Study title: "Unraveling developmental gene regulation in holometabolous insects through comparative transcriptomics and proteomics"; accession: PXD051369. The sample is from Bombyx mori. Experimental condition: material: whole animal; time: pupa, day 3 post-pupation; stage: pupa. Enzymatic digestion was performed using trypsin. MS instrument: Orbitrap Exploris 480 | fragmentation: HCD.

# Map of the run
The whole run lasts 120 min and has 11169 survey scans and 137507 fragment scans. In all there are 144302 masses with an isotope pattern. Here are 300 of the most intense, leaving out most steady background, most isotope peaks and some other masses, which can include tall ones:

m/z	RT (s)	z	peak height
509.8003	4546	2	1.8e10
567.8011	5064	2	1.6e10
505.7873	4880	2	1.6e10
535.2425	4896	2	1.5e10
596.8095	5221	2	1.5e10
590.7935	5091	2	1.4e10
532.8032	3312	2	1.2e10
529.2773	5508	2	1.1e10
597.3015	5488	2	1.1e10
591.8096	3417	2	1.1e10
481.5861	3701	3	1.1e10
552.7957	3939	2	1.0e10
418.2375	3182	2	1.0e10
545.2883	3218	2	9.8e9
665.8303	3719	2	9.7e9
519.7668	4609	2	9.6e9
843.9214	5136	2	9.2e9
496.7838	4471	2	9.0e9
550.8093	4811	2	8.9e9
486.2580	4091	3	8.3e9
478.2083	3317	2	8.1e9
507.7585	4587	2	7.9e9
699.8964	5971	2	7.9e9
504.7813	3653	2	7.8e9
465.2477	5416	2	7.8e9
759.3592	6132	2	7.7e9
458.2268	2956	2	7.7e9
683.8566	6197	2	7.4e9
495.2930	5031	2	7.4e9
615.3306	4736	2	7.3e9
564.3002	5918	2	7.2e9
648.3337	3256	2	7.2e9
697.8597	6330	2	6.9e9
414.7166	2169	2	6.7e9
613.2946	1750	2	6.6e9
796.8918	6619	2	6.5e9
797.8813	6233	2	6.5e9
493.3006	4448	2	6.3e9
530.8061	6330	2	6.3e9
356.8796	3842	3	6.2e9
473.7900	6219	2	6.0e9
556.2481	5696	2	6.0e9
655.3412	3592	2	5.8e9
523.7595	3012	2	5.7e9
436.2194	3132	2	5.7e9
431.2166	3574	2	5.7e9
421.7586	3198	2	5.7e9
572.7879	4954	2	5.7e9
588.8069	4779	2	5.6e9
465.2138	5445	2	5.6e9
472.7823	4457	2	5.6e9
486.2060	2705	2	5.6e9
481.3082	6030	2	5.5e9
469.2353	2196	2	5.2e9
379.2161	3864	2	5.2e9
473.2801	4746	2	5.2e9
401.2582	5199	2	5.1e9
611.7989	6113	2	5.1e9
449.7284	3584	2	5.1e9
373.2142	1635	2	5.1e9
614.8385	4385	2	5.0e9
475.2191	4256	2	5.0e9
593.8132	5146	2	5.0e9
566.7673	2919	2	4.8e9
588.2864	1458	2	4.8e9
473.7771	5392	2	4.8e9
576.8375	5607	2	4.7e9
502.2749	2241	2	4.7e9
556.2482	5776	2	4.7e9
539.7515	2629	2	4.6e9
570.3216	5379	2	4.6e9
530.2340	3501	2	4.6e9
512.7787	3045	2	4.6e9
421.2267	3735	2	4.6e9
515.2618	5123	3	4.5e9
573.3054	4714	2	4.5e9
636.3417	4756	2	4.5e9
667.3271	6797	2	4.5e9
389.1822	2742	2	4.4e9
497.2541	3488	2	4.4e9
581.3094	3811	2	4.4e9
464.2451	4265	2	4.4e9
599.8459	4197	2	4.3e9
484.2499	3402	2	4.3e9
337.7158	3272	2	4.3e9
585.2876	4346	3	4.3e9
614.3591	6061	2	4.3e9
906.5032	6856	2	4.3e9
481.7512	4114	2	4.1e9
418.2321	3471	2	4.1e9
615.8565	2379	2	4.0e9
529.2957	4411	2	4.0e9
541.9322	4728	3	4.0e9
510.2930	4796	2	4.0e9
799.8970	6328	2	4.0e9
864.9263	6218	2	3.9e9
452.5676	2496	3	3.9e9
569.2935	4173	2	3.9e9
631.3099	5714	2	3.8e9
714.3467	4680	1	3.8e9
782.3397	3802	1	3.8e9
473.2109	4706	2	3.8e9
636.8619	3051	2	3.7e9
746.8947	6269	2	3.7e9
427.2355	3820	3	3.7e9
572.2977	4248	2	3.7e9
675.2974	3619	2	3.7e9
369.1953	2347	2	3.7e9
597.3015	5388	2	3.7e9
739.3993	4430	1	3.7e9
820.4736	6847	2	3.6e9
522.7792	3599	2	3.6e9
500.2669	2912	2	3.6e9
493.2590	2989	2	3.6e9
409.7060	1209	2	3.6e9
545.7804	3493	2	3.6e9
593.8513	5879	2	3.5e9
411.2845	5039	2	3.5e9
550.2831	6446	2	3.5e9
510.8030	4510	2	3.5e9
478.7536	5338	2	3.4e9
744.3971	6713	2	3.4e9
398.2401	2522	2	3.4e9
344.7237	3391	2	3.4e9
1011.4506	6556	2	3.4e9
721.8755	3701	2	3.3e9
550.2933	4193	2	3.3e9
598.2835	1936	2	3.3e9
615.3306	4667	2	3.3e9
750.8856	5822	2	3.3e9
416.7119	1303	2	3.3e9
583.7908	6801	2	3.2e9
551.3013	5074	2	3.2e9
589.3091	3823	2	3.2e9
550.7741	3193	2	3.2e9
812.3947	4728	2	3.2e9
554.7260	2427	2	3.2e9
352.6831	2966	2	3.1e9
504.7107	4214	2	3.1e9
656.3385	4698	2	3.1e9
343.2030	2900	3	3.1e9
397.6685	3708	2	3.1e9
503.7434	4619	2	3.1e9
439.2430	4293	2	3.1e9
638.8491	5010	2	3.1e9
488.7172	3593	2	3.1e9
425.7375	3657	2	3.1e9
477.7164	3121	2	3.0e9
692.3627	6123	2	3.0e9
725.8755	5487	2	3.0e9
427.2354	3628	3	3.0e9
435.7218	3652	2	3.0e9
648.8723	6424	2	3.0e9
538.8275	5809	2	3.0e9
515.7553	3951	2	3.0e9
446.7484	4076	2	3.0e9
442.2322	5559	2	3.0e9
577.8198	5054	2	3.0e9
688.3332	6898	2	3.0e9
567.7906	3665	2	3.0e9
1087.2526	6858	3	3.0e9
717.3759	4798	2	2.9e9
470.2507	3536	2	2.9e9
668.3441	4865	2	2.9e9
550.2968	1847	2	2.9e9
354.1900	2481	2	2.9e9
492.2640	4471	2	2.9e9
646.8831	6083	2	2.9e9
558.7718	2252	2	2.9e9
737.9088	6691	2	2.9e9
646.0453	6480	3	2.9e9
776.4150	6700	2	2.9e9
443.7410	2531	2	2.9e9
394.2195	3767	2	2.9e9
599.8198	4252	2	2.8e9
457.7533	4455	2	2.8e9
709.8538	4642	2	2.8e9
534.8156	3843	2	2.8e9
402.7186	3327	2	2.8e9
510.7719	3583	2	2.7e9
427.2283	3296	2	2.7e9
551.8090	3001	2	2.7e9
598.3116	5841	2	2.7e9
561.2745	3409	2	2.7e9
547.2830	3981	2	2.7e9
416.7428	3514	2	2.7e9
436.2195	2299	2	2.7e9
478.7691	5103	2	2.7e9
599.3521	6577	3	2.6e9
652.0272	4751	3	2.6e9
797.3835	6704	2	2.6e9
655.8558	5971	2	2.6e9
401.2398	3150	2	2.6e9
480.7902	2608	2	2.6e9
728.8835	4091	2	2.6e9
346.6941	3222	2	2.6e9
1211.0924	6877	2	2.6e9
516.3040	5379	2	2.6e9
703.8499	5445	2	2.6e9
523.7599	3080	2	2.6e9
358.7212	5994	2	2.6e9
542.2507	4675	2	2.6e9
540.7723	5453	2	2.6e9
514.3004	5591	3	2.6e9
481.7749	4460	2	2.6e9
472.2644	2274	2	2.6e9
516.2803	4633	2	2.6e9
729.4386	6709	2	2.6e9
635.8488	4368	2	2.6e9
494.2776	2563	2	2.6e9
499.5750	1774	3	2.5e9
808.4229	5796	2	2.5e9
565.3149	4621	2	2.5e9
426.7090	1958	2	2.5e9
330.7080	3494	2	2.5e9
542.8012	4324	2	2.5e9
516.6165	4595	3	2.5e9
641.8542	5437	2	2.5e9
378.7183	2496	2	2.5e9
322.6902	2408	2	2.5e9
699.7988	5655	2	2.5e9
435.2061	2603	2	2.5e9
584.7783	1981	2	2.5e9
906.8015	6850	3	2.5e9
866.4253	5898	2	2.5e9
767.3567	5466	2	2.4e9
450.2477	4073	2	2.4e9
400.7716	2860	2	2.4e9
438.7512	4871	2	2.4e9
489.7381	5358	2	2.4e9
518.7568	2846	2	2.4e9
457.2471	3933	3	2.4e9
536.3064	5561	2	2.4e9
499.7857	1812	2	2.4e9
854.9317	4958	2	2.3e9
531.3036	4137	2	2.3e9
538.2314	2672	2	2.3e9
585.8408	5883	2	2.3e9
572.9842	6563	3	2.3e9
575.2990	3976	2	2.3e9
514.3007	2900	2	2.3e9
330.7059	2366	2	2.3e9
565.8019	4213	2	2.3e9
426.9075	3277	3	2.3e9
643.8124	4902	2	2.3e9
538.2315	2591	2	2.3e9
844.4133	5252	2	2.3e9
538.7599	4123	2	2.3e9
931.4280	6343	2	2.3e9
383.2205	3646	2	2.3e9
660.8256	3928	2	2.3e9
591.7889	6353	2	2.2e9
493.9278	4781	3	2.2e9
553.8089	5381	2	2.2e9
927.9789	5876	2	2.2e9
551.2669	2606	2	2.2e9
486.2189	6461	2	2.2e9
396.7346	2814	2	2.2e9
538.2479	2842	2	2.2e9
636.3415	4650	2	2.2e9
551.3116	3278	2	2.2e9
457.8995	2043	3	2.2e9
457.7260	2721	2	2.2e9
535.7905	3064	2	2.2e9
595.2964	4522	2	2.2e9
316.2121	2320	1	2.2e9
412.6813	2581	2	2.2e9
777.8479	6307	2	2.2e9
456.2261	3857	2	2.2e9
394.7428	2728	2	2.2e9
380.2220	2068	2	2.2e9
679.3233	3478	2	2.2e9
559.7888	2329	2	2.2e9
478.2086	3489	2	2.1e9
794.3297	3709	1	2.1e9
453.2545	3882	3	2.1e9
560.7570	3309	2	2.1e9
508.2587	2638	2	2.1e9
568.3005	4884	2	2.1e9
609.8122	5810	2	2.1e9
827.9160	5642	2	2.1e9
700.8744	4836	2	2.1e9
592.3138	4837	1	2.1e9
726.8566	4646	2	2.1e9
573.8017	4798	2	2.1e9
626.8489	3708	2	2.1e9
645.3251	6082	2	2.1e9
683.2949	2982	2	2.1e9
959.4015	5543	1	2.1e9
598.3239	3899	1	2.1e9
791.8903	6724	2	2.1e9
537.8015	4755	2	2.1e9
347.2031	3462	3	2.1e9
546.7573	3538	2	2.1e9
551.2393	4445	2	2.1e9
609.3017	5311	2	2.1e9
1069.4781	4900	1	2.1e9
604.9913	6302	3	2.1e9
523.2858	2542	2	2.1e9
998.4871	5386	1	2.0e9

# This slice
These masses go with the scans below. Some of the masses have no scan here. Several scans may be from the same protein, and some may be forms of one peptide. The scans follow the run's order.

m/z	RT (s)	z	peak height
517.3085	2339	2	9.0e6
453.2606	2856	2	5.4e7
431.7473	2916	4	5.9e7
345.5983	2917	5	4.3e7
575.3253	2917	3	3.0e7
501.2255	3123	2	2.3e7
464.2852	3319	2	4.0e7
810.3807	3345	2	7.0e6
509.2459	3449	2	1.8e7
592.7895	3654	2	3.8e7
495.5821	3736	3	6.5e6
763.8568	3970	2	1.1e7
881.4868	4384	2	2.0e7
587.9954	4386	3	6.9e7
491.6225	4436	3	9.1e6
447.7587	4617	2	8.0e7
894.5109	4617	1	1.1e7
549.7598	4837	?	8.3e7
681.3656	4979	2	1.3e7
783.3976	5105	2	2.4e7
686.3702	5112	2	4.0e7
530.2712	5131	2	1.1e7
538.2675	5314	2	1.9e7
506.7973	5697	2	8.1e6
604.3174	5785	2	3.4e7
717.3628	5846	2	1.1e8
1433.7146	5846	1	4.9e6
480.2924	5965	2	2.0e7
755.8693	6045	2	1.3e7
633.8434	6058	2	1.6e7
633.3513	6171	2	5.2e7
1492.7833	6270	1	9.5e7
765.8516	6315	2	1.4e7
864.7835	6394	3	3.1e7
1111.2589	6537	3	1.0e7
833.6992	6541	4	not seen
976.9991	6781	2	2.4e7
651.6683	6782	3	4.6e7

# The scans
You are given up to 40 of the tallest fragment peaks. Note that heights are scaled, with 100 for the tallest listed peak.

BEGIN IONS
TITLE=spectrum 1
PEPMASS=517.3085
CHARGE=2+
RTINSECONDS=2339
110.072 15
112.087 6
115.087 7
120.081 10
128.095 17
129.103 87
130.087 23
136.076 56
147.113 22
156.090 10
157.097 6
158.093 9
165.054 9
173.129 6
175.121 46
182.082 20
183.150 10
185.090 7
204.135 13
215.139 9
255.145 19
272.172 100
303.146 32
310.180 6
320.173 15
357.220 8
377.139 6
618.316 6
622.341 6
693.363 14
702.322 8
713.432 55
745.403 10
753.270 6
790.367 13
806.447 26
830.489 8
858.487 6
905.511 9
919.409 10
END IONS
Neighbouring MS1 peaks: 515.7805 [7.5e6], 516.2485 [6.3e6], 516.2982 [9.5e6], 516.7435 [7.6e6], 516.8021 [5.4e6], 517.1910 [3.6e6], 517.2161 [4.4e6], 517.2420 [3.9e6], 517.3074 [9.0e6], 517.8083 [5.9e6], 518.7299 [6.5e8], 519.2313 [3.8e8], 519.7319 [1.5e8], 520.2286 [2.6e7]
Suggested sequence: KVIASMTVGK [high, 99%]
Protein: AP complex subunit beta (A0A8R1WL72)
Peak annotations: y1 = 147.113, y2 = 204.135, y7 = 693.363, y8 = 806.447, y9 = 905.511, b8 = 830.489, y1-H2O = 129.103, y1-NH3 = 130.087

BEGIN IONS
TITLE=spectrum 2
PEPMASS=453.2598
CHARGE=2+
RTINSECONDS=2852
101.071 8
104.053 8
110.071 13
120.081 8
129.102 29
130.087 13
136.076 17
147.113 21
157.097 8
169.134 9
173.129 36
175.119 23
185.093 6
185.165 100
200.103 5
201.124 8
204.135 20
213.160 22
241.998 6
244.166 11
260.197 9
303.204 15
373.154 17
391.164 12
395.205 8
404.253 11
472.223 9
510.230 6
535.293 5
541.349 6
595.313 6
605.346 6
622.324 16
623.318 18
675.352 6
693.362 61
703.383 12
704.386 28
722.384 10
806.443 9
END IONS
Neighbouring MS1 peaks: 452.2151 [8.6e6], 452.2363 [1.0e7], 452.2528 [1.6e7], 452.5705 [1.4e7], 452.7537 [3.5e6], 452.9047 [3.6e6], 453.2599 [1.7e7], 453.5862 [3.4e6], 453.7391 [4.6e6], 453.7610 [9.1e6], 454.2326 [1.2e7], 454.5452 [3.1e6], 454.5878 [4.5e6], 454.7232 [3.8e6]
Compared with scan 1, this peptide measures about 128.10 Da lighter. Shared peaks include scan 1's y1, y2, y7 and y8.
Suggested sequence: VIASMTVGK [high, 99%]
Protein: AP complex subunit beta (A0A8R1WL72)
Peak annotations: y1 = 147.113, y2 = 204.135, y3 = 303.204, y4 = 404.253, y5 = 535.293, y6 = 622.324, y7 = 693.362, y8 = 806.443, b2 = 213.160, y1-H2O = 129.102, y1-NH3 = 130.087, y7-H2O = 675.352, a2 = 185.165, int VG = 157.097, int TV-CO = 173.129, int TV = 201.124, int ASMT = 391.164, imm(M) = 104.053

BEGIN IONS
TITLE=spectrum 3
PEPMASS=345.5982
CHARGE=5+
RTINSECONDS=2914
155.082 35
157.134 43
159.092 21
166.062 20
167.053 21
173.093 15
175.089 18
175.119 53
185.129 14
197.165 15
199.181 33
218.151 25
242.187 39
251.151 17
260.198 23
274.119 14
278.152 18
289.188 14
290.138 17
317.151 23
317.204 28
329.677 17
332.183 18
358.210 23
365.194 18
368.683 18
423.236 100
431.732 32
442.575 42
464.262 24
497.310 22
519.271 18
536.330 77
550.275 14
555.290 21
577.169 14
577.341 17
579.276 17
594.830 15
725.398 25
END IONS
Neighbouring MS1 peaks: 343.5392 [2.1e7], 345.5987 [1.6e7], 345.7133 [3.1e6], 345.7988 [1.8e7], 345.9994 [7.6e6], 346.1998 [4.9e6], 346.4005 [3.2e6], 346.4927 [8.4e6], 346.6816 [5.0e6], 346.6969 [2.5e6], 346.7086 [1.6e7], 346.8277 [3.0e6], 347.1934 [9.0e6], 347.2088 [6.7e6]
Suggested sequence: TALIHGGLVHGLHEAAK [high, 99%]
Protein: 40S ribosomal protein S12 (RpS12, Q5UAN1)
Peak annotations: y2 = 218.151, y3 = 289.188, y5 = 555.290, y5 2+ = 278.152, y7 = 725.398, y8 2+ = 431.732, y12 2+ = 594.830, y13 3+ = 442.575, b2 = 173.093, b2-H2O = 155.082, int IHGG = 365.194

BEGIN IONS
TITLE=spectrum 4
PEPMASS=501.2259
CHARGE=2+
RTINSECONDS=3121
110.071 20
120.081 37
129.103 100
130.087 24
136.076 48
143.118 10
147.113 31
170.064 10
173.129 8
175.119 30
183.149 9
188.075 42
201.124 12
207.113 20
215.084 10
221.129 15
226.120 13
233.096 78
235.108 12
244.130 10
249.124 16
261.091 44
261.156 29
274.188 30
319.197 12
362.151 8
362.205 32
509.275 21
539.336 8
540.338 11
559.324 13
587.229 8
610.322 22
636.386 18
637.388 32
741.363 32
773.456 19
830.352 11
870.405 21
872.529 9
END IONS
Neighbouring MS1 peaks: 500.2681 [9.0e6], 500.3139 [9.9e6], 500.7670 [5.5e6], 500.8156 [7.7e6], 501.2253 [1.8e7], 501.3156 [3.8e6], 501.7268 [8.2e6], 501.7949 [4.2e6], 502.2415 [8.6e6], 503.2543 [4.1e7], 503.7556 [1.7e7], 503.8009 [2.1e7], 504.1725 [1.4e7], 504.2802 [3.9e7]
Suggested sequence: MEMTFTNK [high, 99%]
Protein: AP complex subunit beta (A0A8R1WL72)
Peak annotations: y1 = 147.113, y2 = 261.156, y3 = 362.205, y4 = 509.275, y5 = 610.322, y6 = 741.363, y7 = 870.405, b2 = 261.091, y1-H2O = 129.103, y1-NH3 = 130.087, y2-NH3 = 244.130, a2 = 233.096, int TF-CO = 221.129, int TF = 249.124, imm(F) = 120.081

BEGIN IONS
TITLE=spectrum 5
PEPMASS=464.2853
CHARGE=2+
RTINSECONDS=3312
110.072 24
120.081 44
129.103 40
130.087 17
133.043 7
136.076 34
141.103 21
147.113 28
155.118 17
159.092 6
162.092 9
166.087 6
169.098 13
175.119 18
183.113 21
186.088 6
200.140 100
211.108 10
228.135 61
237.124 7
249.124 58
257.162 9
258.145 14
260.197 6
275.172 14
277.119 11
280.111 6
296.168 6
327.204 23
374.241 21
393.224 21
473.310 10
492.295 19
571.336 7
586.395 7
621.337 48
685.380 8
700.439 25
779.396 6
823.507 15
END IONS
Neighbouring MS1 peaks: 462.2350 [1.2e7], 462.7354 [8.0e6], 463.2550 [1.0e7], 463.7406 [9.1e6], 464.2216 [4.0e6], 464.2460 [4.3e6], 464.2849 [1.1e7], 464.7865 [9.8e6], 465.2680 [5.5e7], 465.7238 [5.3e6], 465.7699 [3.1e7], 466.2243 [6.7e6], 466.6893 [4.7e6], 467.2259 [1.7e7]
Suggested sequence: NINLVVQK [high, 98%]
Protein: AP complex subunit beta (A0A8R1WL72)
Peak annotations: y1 = 147.113, y2 = 275.172, y3 = 374.241, y4 = 473.310, y5 = 586.395, y6 = 700.439, b2 = 228.135, y1-H2O = 129.103, y1-NH3 = 130.087, y2-H2O = 257.162, y2-NH3 = 258.145, b2-NH3 = 211.108, a2 = 200.140, int NLV = 327.204

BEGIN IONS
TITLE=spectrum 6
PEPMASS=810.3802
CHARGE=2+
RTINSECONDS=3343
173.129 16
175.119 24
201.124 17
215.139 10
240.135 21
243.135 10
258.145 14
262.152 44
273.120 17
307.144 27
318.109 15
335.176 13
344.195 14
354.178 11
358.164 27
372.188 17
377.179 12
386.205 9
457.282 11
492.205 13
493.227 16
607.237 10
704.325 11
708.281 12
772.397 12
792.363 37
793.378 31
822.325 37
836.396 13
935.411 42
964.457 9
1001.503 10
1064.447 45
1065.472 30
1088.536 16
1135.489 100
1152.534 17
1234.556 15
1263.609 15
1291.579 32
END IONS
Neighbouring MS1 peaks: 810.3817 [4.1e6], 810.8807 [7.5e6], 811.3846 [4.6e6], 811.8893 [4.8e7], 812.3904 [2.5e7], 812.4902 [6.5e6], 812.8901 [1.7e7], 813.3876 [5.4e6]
Suggested sequence: LSGAGVAELNTDDDSR [high, 99%]
Protein: SAP domain-containing protein (A0A8R2HNS9)
Peak annotations: y1 = 175.119, y2 = 262.152, y3 = 377.179, y4 = 492.205, y5 = 607.237, y6 = 708.281, y7 = 822.325, y8 = 935.411, y9 = 1064.447, y10 = 1135.489, y11 = 1234.556, y12 = 1291.579, b2 = 201.124, b3 = 258.145, b5 = 386.205, b3-H2O = 240.135, a2 = 173.129, int EL-CO = 215.139, int EL = 243.135, int SGAG = 273.120

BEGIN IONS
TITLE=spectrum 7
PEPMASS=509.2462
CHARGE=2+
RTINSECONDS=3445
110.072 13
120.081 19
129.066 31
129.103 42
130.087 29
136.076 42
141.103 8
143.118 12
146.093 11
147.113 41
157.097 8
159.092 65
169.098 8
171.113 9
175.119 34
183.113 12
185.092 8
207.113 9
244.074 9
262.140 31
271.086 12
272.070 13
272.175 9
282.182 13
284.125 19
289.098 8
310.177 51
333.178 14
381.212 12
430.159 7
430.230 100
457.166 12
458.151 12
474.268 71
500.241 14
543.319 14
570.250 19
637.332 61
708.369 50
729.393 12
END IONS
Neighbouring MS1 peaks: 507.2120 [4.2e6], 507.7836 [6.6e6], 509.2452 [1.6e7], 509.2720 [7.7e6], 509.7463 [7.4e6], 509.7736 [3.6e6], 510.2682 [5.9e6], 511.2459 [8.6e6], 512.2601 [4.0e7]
Suggested sequence: QC[Carbamidomethyl]WLPADK [high, 99%]
Protein: AP complex subunit beta (A0A8R1WL72)
Peak annotations: y1 = 147.113, y2 = 262.140, y3 = 333.178, y4 = 430.230, y5 = 543.319, y6 = 729.393, b2 = 289.098, y1-H2O = 129.103, y1-NH3 = 130.087, b2-H2O = 271.086, b2-NH3 = 272.070, b3-H2O = 457.166, b3-NH3 = 458.151, b4-H2O = 570.250, precursor-H2O 2+ = 500.241, int PA-CO = 141.103, int PA = 169.098, int LPA = 282.182, int PAD = 284.125, imm(W) = 159.092

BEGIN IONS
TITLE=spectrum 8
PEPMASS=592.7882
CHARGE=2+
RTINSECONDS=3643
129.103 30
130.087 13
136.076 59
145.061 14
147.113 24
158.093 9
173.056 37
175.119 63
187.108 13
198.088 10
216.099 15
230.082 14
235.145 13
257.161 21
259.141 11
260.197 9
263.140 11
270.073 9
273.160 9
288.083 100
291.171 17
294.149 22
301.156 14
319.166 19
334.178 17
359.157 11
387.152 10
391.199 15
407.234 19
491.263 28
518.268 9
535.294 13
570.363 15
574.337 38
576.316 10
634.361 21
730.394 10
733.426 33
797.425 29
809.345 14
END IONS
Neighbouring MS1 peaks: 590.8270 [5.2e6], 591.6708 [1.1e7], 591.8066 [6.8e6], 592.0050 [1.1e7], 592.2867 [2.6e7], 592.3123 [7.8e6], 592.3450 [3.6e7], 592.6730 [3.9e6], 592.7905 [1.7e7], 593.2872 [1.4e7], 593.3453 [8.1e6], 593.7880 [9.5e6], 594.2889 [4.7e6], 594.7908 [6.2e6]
Suggested sequence: unidentified

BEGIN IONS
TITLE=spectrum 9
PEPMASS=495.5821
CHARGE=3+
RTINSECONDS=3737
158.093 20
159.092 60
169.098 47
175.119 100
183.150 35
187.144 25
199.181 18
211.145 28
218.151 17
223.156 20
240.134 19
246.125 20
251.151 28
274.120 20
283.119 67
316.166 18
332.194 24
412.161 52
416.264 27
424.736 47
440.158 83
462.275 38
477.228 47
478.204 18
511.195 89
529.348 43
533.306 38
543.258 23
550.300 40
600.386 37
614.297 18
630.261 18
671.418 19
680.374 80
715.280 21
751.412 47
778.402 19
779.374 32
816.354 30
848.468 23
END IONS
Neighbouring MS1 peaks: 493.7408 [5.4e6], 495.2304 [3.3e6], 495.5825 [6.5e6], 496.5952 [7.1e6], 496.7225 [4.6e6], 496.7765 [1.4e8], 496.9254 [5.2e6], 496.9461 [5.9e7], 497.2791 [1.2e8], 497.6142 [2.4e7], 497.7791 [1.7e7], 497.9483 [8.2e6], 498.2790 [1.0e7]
Suggested sequence: QESWLQNHPFAK [very low, 30%]; EDEDGAAPVALLQR at M+1 [very low, 25%]; other [low, 45%]
Protein: Protein ABHD16A (A0A8R2HQS5), if the peptide is right
Peak annotations, assuming the first: y2 = 218.151, y4 = 462.275, imm(W) = 159.092
Probably mixed in: HIYEASDAALQLR (3+, m/z 496.26): y1 = 175.119, b2 = 251.151, y3 = 416.264, y4 = 529.348, b4 = 543.258, y5 = 600.386, b5 = 614.297, y6 = 671.418, b7 = 816.354

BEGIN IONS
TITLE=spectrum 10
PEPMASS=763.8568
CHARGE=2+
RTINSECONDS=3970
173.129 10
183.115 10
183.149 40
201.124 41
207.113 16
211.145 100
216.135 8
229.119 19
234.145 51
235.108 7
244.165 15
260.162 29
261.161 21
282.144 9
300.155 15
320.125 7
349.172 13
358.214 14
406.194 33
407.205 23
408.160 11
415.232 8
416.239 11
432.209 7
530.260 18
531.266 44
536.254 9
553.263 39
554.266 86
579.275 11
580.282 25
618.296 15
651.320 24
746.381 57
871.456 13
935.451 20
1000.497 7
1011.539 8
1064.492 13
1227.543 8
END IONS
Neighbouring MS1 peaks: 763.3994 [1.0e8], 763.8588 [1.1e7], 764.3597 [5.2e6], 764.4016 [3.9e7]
Suggested sequence: VEAYETDITSNER [medium, 70%]; other [very low, 30%]
Protein: Protein ABHD16A (A0A8R2HQS5), if the peptide is right
Peak annotations: y8 = 935.451, y9 = 1064.492, y10 = 1227.543, b2 = 229.119, b3 = 300.155, b3-H2O = 282.144, a2 = 201.124

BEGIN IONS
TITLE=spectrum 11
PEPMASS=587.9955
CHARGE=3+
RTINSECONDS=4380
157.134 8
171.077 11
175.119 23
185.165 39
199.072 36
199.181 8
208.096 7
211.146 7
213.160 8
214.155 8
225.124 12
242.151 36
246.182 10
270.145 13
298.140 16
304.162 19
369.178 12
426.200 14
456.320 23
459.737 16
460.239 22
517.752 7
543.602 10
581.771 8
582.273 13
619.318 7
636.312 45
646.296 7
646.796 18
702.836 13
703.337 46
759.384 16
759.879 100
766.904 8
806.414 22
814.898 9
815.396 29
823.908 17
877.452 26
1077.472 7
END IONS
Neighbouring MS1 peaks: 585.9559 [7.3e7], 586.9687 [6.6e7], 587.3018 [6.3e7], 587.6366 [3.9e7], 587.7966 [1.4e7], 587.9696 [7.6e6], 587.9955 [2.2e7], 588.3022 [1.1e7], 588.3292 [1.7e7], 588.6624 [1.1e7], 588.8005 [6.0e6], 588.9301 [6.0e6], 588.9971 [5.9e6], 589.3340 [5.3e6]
Suggested sequence: LVQALC[Carbamidomethyl]NEHQIPLVK [fairly high, 90%]
Protein: 40S ribosomal protein S12 (RpS12, Q5UAN1)
Peak annotations: y2 = 246.182, y4 = 456.320, y10 2+ = 619.318, b2 = 213.160, y13-NH3 2+ = 766.904, a2 = 185.165

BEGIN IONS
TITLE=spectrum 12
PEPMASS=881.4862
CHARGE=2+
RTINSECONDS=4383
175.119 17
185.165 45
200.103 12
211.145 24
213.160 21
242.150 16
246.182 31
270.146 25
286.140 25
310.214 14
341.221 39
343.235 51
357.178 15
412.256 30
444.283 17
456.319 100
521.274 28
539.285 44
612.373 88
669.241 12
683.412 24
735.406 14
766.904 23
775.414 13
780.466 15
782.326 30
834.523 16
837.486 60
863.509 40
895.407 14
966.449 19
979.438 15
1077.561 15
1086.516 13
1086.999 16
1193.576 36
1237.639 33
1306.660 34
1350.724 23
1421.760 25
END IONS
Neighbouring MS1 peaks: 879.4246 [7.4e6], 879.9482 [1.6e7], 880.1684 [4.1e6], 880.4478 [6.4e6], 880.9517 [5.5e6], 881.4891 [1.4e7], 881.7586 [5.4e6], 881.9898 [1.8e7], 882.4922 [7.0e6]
Same neutral mass as scan 11, at another charge and at about the same time. The peaks in common include scan 11's b2, y2 and y4.
Suggested sequence: LVQALC[Carbamidomethyl]NEHQIPLVK [high, 99%]
Protein: 40S ribosomal protein S12 (RpS12, Q5UAN1)
Peak annotations: y2 = 246.182, y4 = 456.319, y7 = 834.523, y10 = 1237.639, y11 = 1350.724, y12 = 1421.760, y13 2+ = 775.414, b2 = 213.160, b3 = 341.221, b4 = 412.256, b10 = 1193.576, b11 = 1306.660, y13-NH3 2+ = 766.904, a2 = 185.165, int QA = 200.103, int IP = 211.145, int QI = 242.150, int PLV = 310.214

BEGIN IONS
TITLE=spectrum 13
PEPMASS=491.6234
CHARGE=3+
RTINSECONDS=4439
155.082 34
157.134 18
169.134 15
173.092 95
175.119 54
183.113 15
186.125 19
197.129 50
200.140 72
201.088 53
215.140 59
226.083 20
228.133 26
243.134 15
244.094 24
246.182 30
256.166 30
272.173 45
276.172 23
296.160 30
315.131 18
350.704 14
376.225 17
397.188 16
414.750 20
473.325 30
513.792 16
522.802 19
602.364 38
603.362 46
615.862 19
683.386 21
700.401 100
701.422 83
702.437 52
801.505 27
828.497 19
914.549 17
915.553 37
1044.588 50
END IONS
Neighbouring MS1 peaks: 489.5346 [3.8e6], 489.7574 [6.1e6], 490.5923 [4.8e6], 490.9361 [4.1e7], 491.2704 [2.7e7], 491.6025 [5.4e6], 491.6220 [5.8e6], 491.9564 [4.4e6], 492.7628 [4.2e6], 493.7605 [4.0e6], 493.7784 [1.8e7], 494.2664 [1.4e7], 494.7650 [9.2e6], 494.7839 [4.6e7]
Suggested sequence: ELAALFKPVQTQK [fairly high, 90%]
Protein: Zinc finger CCCH domain-containing protein 15 (A0A8R2DP00)
Peak annotations: y3 = 376.225, y6 = 700.401, y6 2+ = 350.704, y7 = 828.497, y7 2+ = 414.750, y11 2+ = 615.862, b2 = 243.134, b3-H2O = 296.160, a2 = 215.140, int LAA = 256.166

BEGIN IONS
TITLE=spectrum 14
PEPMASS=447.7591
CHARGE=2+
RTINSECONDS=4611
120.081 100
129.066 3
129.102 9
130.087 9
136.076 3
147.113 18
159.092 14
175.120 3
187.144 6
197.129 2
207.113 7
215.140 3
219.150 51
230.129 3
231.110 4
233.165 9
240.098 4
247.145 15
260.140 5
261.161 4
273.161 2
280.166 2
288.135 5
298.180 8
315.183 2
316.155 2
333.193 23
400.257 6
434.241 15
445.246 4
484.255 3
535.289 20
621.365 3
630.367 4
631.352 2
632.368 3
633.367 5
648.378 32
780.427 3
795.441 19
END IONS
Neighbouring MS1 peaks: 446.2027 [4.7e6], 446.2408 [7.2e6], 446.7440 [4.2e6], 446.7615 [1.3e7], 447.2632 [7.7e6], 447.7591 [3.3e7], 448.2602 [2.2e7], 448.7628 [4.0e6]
Suggested sequence: VFLTTWK [high, 99%]
Protein: AP complex subunit beta (A0A8R1WL72)
Peak annotations: y1 = 147.113, y2 = 333.193, y3 = 434.241, y4 = 535.289, y5 = 648.378, y6 = 795.441, b2 = 247.145, y1-H2O = 129.102, y1-NH3 = 130.087, y2-H2O = 315.183, y5-H2O = 630.367, y5-NH3 = 631.352, a2 = 219.150, int LT-CO = 187.144, int LT-H2O = 197.129, int LT = 215.140, int FL-CO = 233.165, int TW-CO = 260.140, int FL = 261.161, int TW = 288.135, imm(F) = 120.081, imm(W) = 159.092

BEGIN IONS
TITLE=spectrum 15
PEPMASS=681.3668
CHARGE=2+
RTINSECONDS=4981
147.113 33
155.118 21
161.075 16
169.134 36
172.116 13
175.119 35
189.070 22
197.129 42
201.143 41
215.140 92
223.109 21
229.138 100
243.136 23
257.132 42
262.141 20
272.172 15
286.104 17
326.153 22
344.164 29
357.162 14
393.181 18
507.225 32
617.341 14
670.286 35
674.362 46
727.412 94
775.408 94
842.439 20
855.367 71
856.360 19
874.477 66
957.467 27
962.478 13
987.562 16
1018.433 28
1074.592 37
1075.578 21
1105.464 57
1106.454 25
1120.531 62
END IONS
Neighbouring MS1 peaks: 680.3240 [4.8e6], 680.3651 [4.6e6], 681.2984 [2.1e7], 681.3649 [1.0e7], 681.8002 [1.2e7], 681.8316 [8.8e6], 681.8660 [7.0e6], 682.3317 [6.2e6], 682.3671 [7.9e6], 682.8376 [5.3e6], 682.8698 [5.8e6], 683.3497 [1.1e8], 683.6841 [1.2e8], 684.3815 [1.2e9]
Suggested sequence: GMVSLVTGGASGLGR [high, 99%]
Protein: 3-hydroxyacyl-CoA dehydrogenase type-2 (101744555, A0A8R1WHA1)
Peak annotations: y1 = 175.119, y7 = 617.341, y8 = 674.362, y9 = 775.408, y10 = 874.477, y11 = 987.562, y12 = 1074.592, b2 = 189.070, b4-H2O = 357.162, a2 = 161.075

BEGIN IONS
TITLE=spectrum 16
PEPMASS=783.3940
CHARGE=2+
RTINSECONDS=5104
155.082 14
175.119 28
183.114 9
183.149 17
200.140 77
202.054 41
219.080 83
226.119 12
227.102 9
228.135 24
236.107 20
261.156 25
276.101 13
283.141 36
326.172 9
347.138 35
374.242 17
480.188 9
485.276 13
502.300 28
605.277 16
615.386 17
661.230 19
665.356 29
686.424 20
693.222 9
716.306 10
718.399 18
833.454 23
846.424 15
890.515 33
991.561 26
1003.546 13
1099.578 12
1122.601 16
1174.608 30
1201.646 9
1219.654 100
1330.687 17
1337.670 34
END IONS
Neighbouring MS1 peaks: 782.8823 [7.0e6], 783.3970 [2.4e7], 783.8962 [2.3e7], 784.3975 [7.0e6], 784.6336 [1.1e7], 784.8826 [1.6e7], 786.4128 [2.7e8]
Suggested sequence: AM[Oxidation]QPMTGFAIQLNK [high, 99%]
Protein: AP complex subunit beta (A0A8R1WL72)
Peak annotations: y2 = 261.156, y3 = 374.242, y4 = 502.300, y5 = 615.386, y6 = 686.424, y8 = 890.515, y9 = 991.561, y10 = 1122.601, y11 = 1219.654, b2 = 219.080, b3 = 347.138, y4-NH3 = 485.276, y11-H2O = 1201.646, y12-NH3 = 1330.687, y12-H2O 2+ = 665.356, b2-CH4SO = 155.082, b3-CH4SO = 283.141, int LN-CO = 200.140, int QP = 226.119, int LN = 228.135, int M[Oxidation]Q = 276.101, int PMTGFA = 605.277

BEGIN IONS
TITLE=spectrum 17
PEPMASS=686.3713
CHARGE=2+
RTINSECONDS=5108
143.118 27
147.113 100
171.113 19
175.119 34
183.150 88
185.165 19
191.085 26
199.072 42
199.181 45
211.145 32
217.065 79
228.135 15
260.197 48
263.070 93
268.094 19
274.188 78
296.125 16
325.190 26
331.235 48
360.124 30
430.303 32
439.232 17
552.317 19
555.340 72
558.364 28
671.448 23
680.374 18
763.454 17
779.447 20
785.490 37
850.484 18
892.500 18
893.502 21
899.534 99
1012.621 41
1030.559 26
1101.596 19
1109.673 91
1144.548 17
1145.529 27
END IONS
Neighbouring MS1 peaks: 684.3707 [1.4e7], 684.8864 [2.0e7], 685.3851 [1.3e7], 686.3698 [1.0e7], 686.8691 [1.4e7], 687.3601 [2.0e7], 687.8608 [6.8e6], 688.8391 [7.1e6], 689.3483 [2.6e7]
Suggested sequence: M[Oxidation]DPLNNLQVAIK [high, 99%]
Protein: AP complex subunit beta (A0A8R1WL72)
Peak annotations: y1 = 147.113, y2 = 260.197, y3 = 331.235, y4 = 430.303, y5 = 558.364, y6 = 671.448, y7 = 785.490, y8 = 899.534, y9 = 1012.621, y10 = 1109.673, y10 2+ = 555.340, b2 = 263.070, b3 = 360.124, b2-CH4SO = 199.072, b3-CH4SO = 296.125, int VA-CO = 143.118, int VA = 171.113, int PL-CO = 183.150, int PL = 211.145, int LN = 228.135, int PLN = 325.190, int PLNN = 439.232, int PLNNL = 552.317, int PLNNLQ = 680.374

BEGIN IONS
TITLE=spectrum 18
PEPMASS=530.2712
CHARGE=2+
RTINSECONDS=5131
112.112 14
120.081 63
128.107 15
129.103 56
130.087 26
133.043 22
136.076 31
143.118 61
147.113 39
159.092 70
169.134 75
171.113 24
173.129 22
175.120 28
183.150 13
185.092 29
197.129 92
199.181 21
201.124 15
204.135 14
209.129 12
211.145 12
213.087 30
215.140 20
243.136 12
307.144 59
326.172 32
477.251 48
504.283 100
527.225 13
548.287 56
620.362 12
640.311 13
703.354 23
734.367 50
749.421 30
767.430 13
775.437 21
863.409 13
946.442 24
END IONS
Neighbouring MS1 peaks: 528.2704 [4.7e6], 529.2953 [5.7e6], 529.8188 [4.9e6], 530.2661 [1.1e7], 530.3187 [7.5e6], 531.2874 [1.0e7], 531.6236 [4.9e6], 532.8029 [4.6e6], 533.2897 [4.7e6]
Suggested sequence: [Delta:H(2)C(2)]-LGEWAGLC[Carbamidomethyl]K [medium, 75%]; other [very low, 25%]
Protein: 40S ribosomal protein S12 (RpS12, Q5UAN1), if the peptide is right
Peak annotations: y1 = 147.113, y2 = 307.144, y4 = 477.251, y5 = 548.287, y6 = 734.367, y7 = 863.409, b2 = 197.129, b3 = 326.172, b6 = 640.311, y1-H2O = 129.103, y1-NH3 = 130.087, a1 = 112.112, a2 = 169.134, int GL-CO = 143.118, int GL = 171.113, imm(C(cam)) = 133.043, imm(W) = 159.092

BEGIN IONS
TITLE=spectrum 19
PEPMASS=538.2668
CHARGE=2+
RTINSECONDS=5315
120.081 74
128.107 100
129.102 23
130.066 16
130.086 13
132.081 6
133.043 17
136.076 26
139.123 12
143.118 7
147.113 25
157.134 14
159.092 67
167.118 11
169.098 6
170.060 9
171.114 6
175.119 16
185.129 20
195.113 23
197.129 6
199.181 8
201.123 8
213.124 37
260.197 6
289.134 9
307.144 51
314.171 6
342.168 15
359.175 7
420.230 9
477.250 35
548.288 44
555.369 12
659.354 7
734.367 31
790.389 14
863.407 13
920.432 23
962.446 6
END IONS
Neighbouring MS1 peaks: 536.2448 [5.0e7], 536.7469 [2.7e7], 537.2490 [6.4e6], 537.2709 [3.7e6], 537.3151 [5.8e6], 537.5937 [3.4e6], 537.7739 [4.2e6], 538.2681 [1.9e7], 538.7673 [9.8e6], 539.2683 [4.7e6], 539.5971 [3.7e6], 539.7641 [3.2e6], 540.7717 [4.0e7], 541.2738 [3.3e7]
Suggested sequence: [Acetyl]-LGEWAGLC[Carbamidomethyl]K [fairly high, 85%]; other [very low, 15%]
Protein: 40S ribosomal protein S12 (RpS12, Q5UAN1)
Peak annotations: y1 = 147.113, y2 = 307.144, y3 = 420.230, y4 = 477.250, y5 = 548.288, y6 = 734.367, y7 = 863.407, y8 = 920.432, b2 = 213.124, b3 = 342.168, y1-H2O = 129.102, y1-NH3 = 130.086, y2-H2O = 289.134, y6-NH3 2+ = 359.175, b2-H2O = 195.113, a1 = 128.107, a2 = 185.129, a3 = 314.171, int GL-CO = 143.118, int GL = 171.114, imm(C(cam)) = 133.043, imm(W) = 159.092

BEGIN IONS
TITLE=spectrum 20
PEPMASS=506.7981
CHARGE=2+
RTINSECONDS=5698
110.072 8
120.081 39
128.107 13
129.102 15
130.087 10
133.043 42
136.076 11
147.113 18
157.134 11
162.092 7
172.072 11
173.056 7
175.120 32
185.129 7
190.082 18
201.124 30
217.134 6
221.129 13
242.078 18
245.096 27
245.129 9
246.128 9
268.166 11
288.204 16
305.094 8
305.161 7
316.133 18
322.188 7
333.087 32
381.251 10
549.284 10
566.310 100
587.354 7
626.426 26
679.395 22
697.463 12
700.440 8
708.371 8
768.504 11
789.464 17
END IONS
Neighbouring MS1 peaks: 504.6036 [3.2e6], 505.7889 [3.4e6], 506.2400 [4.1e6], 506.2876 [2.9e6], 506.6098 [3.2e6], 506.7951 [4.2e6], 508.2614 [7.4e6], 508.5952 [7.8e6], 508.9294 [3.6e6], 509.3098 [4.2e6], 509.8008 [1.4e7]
Suggested sequence: [Acetyl]-AMAAPGIIVK [fairly high, 90%]
Protein: non-specific serine/threonine protein kinase (A0A8R2R466)
Peak annotations: y1 = 147.113, y6 = 626.426, y7 = 697.463, y8 = 768.504, b2 = 245.096, b3 = 316.133, y1-H2O = 129.102, y1-NH3 = 130.087

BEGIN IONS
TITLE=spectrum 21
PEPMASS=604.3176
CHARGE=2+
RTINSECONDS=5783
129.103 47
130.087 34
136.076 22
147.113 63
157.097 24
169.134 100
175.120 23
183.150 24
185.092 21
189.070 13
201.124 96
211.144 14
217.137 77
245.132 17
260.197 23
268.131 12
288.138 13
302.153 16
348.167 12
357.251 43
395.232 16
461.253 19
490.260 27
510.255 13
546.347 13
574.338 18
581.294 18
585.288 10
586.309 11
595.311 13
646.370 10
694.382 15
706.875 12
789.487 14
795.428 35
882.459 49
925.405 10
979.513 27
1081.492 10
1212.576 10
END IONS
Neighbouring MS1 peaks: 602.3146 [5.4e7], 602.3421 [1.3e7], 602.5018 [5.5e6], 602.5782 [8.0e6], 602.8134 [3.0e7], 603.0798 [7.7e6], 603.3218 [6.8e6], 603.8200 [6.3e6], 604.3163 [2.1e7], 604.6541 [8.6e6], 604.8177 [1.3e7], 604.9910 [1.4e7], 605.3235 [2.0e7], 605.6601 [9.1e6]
Suggested sequence: DLPSTLADFTK [high, 99%]
Protein: 3-hydroxyacyl-CoA dehydrogenase type-2 (101744555, A0A8R1WHA1)
Peak annotations: y1 = 147.113, y3 = 395.232, y4 = 510.255, y5 = 581.294, y6 = 694.382, y7 = 795.428, y8 = 882.459, y9 = 979.513, y9 2+ = 490.260, y1-H2O = 129.103, y1-NH3 = 130.087, a2 = 201.124, precursor-H2O 2+ = 595.311, int PSTLAD = 585.288

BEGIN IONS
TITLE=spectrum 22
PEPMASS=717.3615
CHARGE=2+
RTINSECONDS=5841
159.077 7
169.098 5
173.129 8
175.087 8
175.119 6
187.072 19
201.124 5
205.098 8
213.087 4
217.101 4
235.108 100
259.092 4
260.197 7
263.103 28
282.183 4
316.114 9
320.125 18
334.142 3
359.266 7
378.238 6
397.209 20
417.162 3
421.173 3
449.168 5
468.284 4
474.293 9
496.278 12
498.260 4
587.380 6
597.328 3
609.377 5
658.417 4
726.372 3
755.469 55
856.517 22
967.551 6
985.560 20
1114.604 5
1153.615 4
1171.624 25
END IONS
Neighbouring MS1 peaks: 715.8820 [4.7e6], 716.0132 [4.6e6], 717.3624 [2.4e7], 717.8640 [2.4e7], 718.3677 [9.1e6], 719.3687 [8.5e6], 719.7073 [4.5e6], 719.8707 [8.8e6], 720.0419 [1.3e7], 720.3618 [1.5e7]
Suggested sequence: DFGEETPALDVLK [high, 99%]
Protein: 40S ribosomal protein S12 (RpS12, Q5UAN1)
Peak annotations: y2 = 260.197, y3 = 359.266, y4 = 474.293, y5 = 587.380, y6 = 658.417, y7 = 755.469, y7 2+ = 378.238, y8 = 856.517, y9 = 985.560, y10 = 1114.604, y11 = 1171.624, b2 = 263.103, b3 = 320.125, b4 = 449.168, y9-H2O = 967.551, y11-H2O = 1153.615, a2 = 235.108, a4 = 421.173, int GE-CO = 159.077, int PA = 169.098, int GE = 187.072, int FG = 205.098, int EE = 259.092, int PAL = 282.183, int GEE = 316.114, int FGE = 334.142, int PALD = 397.209, int GEET = 417.162, int PALDV = 496.278

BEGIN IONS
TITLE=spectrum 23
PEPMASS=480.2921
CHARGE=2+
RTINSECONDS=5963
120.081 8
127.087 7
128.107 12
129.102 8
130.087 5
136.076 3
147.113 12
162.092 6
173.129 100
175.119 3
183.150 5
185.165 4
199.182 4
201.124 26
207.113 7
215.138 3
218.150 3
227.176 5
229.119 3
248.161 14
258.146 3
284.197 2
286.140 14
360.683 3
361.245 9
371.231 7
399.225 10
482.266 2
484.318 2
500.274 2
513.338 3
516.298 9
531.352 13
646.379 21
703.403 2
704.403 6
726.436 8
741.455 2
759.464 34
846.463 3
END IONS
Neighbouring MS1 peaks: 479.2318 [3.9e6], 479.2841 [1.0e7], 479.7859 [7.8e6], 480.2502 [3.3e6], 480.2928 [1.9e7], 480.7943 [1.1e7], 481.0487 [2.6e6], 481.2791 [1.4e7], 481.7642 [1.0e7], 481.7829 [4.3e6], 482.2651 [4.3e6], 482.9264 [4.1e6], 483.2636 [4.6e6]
Suggested sequence: SLLDGLLTK [fairly high, 95%]
Protein: non-specific serine/threonine protein kinase (A0A8R2R466)
Peak annotations: y1 = 147.113, y2 = 248.161, y3 = 361.245, y5 = 531.352, y6 = 646.379, y7 = 759.464, b2 = 201.124, y1-H2O = 129.102, y1-NH3 = 130.087, y5-H2O = 513.338, y7-H2O = 741.455, y7-H2O 2+ = 371.231, a2 = 173.129, int LL-CO = 199.182, int LT = 215.138, int LL = 227.176, int LD = 229.119, int GLL = 284.197, int LDG = 286.140, int LLDG = 399.225

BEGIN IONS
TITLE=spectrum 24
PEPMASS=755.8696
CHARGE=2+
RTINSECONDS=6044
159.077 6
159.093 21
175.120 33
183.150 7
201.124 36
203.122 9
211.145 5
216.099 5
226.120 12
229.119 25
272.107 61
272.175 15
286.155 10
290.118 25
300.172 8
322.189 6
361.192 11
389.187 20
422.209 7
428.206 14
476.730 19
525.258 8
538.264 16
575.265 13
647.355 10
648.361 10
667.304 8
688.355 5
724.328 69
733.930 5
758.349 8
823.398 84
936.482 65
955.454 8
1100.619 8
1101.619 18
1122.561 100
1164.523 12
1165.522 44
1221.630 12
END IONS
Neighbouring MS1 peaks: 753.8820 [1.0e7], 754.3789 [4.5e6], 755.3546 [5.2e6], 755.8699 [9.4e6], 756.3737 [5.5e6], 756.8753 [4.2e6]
Suggested sequence: ASMVWIVGEYAER [high, 99%]
Protein: AP complex subunit beta (A0A8R1WL72)
Peak annotations: y1 = 175.120, y4 = 538.264, y5 = 667.304, y6 = 724.328, y7 = 823.398, y8 = 936.482, y9 = 1122.561, y10 = 1221.630, b2 = 159.077, b3 = 290.118, b4 = 389.187, b5 = 575.265, b6 = 688.355, y2-H2O = 286.155, b3-H2O = 272.107, a4 = 361.192, int WI-CO = 272.175, int WI = 300.172, imm(W) = 159.093

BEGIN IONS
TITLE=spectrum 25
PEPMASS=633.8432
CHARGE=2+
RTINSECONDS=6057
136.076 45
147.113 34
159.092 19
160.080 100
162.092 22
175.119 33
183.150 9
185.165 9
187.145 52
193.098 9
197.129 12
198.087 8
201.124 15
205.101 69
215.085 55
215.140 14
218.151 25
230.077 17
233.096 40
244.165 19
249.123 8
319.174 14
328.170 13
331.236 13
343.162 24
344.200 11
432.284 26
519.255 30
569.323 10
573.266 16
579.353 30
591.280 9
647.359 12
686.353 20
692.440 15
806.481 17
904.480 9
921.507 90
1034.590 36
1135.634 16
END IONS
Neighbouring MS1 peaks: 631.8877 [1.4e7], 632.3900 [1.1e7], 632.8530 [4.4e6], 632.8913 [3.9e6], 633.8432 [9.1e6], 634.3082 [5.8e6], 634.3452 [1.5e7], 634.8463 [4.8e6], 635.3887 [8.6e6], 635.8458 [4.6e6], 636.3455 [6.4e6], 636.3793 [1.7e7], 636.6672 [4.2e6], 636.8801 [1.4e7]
Suggested sequence: MTLN[Deamidated]NIFTIAK [fairly high, 95%]
Protein: AP complex subunit beta (A0A8R1WL72)
Peak annotations: y1 = 147.113, y2 = 218.151, y3 = 331.236, y4 = 432.284, y5 = 579.353, y6 = 692.440, y7 = 806.481, y8 = 921.507, y9 = 1034.590, y10 = 1135.634, b2 = 233.096, y2-NH3 = 201.124, y8-NH3 = 904.480, b2-H2O = 215.085, b3-H2O = 328.170, a2 = 205.101, int TL-CO = 187.145, int TL-H2O = 197.129, int TL = 215.140, int N[Deamidated]N = 230.077, int FT = 249.123, int LN[Deamidated]N = 343.162

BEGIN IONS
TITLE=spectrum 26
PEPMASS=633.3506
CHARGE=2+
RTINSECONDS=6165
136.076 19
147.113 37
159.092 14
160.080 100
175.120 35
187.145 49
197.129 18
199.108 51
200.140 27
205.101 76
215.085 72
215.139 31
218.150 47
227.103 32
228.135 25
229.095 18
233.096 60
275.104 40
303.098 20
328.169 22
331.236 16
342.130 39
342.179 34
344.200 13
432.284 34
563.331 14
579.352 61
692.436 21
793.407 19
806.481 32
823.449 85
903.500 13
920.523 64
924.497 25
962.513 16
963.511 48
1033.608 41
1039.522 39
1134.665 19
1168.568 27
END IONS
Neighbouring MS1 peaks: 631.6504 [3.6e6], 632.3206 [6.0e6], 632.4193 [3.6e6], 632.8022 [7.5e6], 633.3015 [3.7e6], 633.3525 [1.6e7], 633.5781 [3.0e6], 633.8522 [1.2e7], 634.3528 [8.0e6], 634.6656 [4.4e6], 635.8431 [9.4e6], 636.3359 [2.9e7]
Relative to scan 25, this peptide measures about 0.99 Da lighter. The peaks in common include scan 25's b2, y1, y2, y3, y4, y5, y6 and y7. Shifted by that mass: that scan's y8 to 920.523, y9 to 1033.608, y10 to 1134.665.
Suggested sequence: MTLNNIFTIAK [high, 99%]
Protein: AP complex subunit beta (A0A8R1WL72)
Peak annotations: y1 = 147.113, y2 = 218.150, y3 = 331.236, y4 = 432.284, y5 = 579.352, y6 = 692.436, y7 = 806.481, y8 = 920.523, y9 = 1033.608, y10 = 1134.665, b2 = 233.096, y2-H2O = 200.140, y8-NH3 = 903.500, b2-H2O = 215.085, b3-H2O = 328.169, a2 = 205.101, int TL-CO = 187.145, int TL-H2O = 197.129, int TL = 215.139, int LN = 228.135, int NN = 229.095, int LNN = 342.179

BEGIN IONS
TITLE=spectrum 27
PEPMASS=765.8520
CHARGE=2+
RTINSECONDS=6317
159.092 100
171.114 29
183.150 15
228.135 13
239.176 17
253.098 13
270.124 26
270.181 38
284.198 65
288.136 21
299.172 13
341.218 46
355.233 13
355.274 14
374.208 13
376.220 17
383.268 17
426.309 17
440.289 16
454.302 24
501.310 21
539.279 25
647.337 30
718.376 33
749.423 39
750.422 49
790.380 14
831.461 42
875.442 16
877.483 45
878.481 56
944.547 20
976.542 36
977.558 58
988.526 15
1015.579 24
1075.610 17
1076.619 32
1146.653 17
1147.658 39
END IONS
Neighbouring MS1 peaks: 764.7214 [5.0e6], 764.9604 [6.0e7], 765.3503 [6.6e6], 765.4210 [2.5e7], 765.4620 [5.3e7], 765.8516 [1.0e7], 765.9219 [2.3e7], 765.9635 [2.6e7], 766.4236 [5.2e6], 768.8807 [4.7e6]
Suggested sequence: YGWFWEC[Carbamidomethyl]PSGLK at M+1 [low, 50%]; other [low, 50%]
Protein: Zinc finger CCCH domain-containing protein 15 (A0A8R2DP00), if the peptide is right
Peak annotations: y5 = 501.310, y7 = 790.380, imm(W) = 159.092

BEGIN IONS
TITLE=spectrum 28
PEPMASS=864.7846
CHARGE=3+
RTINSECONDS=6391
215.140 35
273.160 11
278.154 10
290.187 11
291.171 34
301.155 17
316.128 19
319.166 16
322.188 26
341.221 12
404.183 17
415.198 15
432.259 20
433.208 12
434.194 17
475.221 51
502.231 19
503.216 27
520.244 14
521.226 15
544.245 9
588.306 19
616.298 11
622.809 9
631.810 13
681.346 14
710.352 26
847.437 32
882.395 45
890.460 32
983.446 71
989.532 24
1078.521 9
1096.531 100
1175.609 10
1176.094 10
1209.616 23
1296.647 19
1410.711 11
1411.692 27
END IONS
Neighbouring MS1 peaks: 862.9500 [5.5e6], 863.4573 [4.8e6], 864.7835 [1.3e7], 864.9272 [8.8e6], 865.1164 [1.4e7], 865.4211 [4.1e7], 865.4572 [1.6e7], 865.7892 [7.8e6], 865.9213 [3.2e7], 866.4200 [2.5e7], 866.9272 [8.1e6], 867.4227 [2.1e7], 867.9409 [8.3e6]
Suggested sequence: EIPAANEVQHTLSNVVGTADSIAQK [low, 60%]; other [low, 40%]
Protein: AP complex subunit beta (A0A8R1WL72), if the peptide is right
Peak annotations: y9 = 890.460, y10 = 989.532, y23 2+ = 1175.609, a2 = 215.140

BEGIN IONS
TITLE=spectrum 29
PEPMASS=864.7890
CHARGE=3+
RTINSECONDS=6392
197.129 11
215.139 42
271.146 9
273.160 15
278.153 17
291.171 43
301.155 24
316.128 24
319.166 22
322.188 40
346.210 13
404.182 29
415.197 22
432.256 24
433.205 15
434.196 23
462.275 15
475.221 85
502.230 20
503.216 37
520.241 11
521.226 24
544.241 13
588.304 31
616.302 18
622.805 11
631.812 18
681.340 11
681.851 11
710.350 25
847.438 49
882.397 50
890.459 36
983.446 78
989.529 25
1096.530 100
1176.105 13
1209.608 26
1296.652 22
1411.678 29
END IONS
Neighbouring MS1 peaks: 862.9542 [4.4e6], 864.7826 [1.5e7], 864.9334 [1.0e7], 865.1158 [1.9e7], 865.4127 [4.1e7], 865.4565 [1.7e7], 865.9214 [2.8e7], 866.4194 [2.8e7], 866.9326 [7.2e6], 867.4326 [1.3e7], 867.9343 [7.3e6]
Suggested sequence: EIPAANEVQHTLSNVVGTADSIAQK [low, 60%]; other [low, 40%]
Protein: AP complex subunit beta (A0A8R1WL72), if the peptide is right
Peak annotations: y3 = 346.210, y9 = 890.459, y10 = 989.529, a2 = 215.139

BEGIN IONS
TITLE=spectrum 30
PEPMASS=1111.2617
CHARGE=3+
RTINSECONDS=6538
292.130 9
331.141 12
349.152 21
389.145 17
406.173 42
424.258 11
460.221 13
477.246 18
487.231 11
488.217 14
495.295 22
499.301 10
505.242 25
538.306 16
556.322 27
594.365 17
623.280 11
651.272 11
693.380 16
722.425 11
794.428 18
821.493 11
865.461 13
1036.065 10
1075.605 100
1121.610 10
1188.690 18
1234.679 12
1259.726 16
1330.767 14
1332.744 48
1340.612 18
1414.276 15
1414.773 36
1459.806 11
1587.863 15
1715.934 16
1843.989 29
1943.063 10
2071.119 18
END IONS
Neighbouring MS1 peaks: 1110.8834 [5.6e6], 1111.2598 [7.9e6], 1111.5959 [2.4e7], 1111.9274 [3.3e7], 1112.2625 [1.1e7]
Suggested sequence: NSFGVYPVGGLAVGAVGAGAGAEAALPLATHGPVQR [high, 99%]
Protein: AP complex subunit beta (A0A8R1WL72)
Peak annotations: y4 = 499.301, y5 = 556.322, y6 = 693.380, y7 = 794.428, y8 = 865.461, y10 = 1075.605, y10 2+ = 538.306, y11 = 1188.690, y12 = 1259.726, y13 = 1330.767, y14 = 1459.806, y16 = 1587.863, y18 = 1715.934, y20 = 1843.989, y21 = 1943.063, y23 = 2071.119, y23 2+ = 1036.065, y28 2+ = 1234.679, y30 2+ = 1332.744, y31 2+ = 1414.276, b3 = 349.152, b4 = 406.173, b5 = 505.242, b3-H2O = 331.141, b4-NH3 = 389.145, b5-H2O = 487.231, b5-NH3 = 488.217, b6-NH3 = 651.272, a5 = 477.246, int SFG = 292.130, int PVGGL = 424.258, int PVGGLA = 495.295, y31 2+ iso1 = 1414.773

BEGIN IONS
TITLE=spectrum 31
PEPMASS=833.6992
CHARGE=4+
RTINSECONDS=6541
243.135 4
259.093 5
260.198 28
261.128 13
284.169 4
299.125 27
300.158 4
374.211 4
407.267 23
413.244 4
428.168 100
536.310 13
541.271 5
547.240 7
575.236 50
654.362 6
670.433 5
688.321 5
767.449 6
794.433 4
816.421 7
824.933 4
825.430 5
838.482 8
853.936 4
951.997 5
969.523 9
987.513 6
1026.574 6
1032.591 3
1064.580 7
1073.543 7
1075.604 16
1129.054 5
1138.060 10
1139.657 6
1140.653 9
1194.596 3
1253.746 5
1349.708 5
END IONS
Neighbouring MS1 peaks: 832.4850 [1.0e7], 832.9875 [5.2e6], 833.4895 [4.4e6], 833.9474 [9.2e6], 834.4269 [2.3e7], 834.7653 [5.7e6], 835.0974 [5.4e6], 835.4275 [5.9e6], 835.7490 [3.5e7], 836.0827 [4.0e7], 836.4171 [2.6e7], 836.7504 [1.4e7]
Suggested sequence: NSFGVYPVGGLAVGAVGAGAGAEAALPLATHGPVQR [low, 60%]; other [low, 40%]
Protein: AP complex subunit beta (A0A8R1WL72), if the peptide is right
Peak annotations: y7 = 794.433, y10 = 1075.604, b11-H2O = 1073.543

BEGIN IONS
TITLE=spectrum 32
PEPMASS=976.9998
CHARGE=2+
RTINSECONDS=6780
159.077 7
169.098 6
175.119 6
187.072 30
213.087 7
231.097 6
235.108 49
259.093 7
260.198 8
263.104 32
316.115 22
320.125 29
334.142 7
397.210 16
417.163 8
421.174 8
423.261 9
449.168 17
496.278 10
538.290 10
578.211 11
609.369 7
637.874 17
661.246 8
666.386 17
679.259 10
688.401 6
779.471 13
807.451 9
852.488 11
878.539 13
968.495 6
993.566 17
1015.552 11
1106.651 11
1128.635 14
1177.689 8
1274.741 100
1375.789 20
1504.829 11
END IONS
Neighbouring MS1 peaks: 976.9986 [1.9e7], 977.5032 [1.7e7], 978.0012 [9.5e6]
Against scan 22, this peptide measures about 519.28 Da heavier. Shared peaks include that scan's b2, b3, b4 and y2. Moved by the same mass: scan 22's y3 to 878.539 (y7 here), y4 to 993.566 (y8 here), y5 to 1106.651 (y9 here), y6 to 1177.689 (y10 here), y7 to 1274.741 (y11 here).
Suggested sequence: DFGEETPALDVLKDYLK [high, 99%]
Protein: 40S ribosomal protein S12 (RpS12, Q5UAN1)
Peak annotations: y2 = 260.198, y3 = 423.261, y4 = 538.290, y5 = 666.386, y6 = 779.471, y7 = 878.539, y8 = 993.566, y9 = 1106.651, y10 = 1177.689, y11 = 1274.741, y11 2+ = 637.874, y12 = 1375.789, y12 2+ = 688.401, y13 = 1504.829, b2 = 263.104, b3 = 320.125, b4 = 449.168, b5 = 578.211, b6 = 679.259, b6-H2O = 661.246, a2 = 235.108, a4 = 421.174, precursor-NH3 2+ = 968.495, int GE-CO = 159.077, int PA = 169.098, int GE = 187.072, int ET-H2O = 213.087, int ET = 231.097, int EE = 259.093, int GEE = 316.115, int FGE = 334.142, int PALD = 397.210, int GEET = 417.163, int PALDV = 496.278

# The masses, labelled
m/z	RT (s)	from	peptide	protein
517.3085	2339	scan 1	KVIASMTVGK	AP complex subunit beta (A0A8R1WL72)
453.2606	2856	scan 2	VIASMTVGK	AP complex subunit beta (A0A8R1WL72)
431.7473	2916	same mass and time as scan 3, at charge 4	TALIHGGLVHGLHEAAK	RpS12
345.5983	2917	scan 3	TALIHGGLVHGLHEAAK	RpS12
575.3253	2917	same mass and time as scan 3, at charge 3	TALIHGGLVHGLHEAAK	RpS12
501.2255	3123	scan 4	MEMTFTNK	AP complex subunit beta (A0A8R1WL72)
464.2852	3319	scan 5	NINLVVQK	AP complex subunit beta (A0A8R1WL72)
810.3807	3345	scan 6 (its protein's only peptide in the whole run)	LSGAGVAELNTDDDSR	SAP domain-containing protein (A0A8R2HNS9) (rests on one peptide)
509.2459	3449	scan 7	QC[Carbamidomethyl]WLPADK	AP complex subunit beta (A0A8R1WL72)
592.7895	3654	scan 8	unlabelled	-
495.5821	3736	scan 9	QESWLQNHPFAK (only a guess)	Protein ABHD16A (A0A8R2HQS5), if the peptide is right
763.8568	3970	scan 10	VEAYETDITSNER (uncertain)	Protein ABHD16A (A0A8R2HQS5), if the peptide is right
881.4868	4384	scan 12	LVQALC[Carbamidomethyl]NEHQIPLVK	RpS12
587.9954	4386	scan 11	LVQALC[Carbamidomethyl]NEHQIPLVK	RpS12
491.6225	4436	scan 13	ELAALFKPVQTQK	Zinc finger CCCH domain-containing protein 15 (A0A8R2DP00)
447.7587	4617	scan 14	VFLTTWK	AP complex subunit beta (A0A8R1WL72)
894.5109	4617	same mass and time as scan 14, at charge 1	VFLTTWK	AP complex subunit beta (A0A8R1WL72)
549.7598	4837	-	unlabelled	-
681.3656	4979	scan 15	GMVSLVTGGASGLGR	3-hydroxyacyl-CoA dehydrogenase type-2 (A0A8R1WHA1)
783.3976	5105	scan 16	AM[Oxidation]QPMTGFAIQLNK	AP complex subunit beta (A0A8R1WL72)
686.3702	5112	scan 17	M[Oxidation]DPLNNLQVAIK	AP complex subunit beta (A0A8R1WL72)
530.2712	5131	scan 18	[Delta:H(2)C(2)]-LGEWAGLC[Carbamidomethyl]K (uncertain)	RpS12, if the peptide is right
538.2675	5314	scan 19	[Acetyl]-LGEWAGLC[Carbamidomethyl]K	RpS12
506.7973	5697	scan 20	[Acetyl]-AMAAPGIIVK	non-specific serine/threonine protein kinase (A0A8R2R466)
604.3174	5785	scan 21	DLPSTLADFTK	3-hydroxyacyl-CoA dehydrogenase type-2 (A0A8R1WHA1)
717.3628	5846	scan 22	DFGEETPALDVLK	RpS12
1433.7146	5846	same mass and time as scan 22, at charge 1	DFGEETPALDVLK	RpS12
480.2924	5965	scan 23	SLLDGLLTK	non-specific serine/threonine protein kinase (A0A8R2R466)
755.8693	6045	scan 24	ASMVWIVGEYAER	AP complex subunit beta (A0A8R1WL72)
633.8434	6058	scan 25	MTLN[Deamidated]NIFTIAK	AP complex subunit beta (A0A8R1WL72)
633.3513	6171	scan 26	MTLNNIFTIAK	AP complex subunit beta (A0A8R1WL72)
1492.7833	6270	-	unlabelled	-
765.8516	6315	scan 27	YGWFWEC[Carbamidomethyl]PSGLK at M+1 (uncertain)	Zinc finger CCCH domain-containing protein 15 (A0A8R2DP00), if the peptide is right
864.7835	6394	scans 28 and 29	EIPAANEVQHTLSNVVGTADSIAQK (uncertain)	AP complex subunit beta (A0A8R1WL72), if the peptide is right
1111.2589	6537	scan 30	NSFGVYPVGGLAVGAVGAGAGAEAALPLATHGPVQR	AP complex subunit beta (A0A8R1WL72)
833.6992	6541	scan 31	NSFGVYPVGGLAVGAVGAGAGAEAALPLATHGPVQR (uncertain)	AP complex subunit beta (A0A8R1WL72), if the peptide is right
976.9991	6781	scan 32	DFGEETPALDVLKDYLK	RpS12
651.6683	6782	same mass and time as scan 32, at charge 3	DFGEETPALDVLKDYLK	RpS12

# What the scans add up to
- Scans 1, 2, 4, 5, 7, 14, 16, 17, 24, 25, 26 and 30: 11 peptides of AP complex subunit beta (A0A8R1WL72). These scans cover residues 36-45, 306-313, 447-459, 690-697, 716-785, 813-819 and 845-855 of its 914 residues. Scans 28, 29 and 31 may belong here too.
- Scans 3, 11, 12, 19, 22 and 32: 5 peptides of 40S ribosomal protein S12 (RpS12, Q5UAN1). These scans cover residues 31-47, 71-85, 92-100 and 120-136 of its 139 residues. Scan 18 may belong here too.
- Scans 15 and 21: 2 peptides of 3-hydroxyacyl-CoA dehydrogenase type-2 (101744555, A0A8R1WHA1). These scans cover residues 4-18 and 100-110 of its 256 residues.
- Scans 20 and 23: 2 peptides of non-specific serine/threonine protein kinase (A0A8R2R466). These scans cover residues 2-11 and 375-383 of its 493 residues.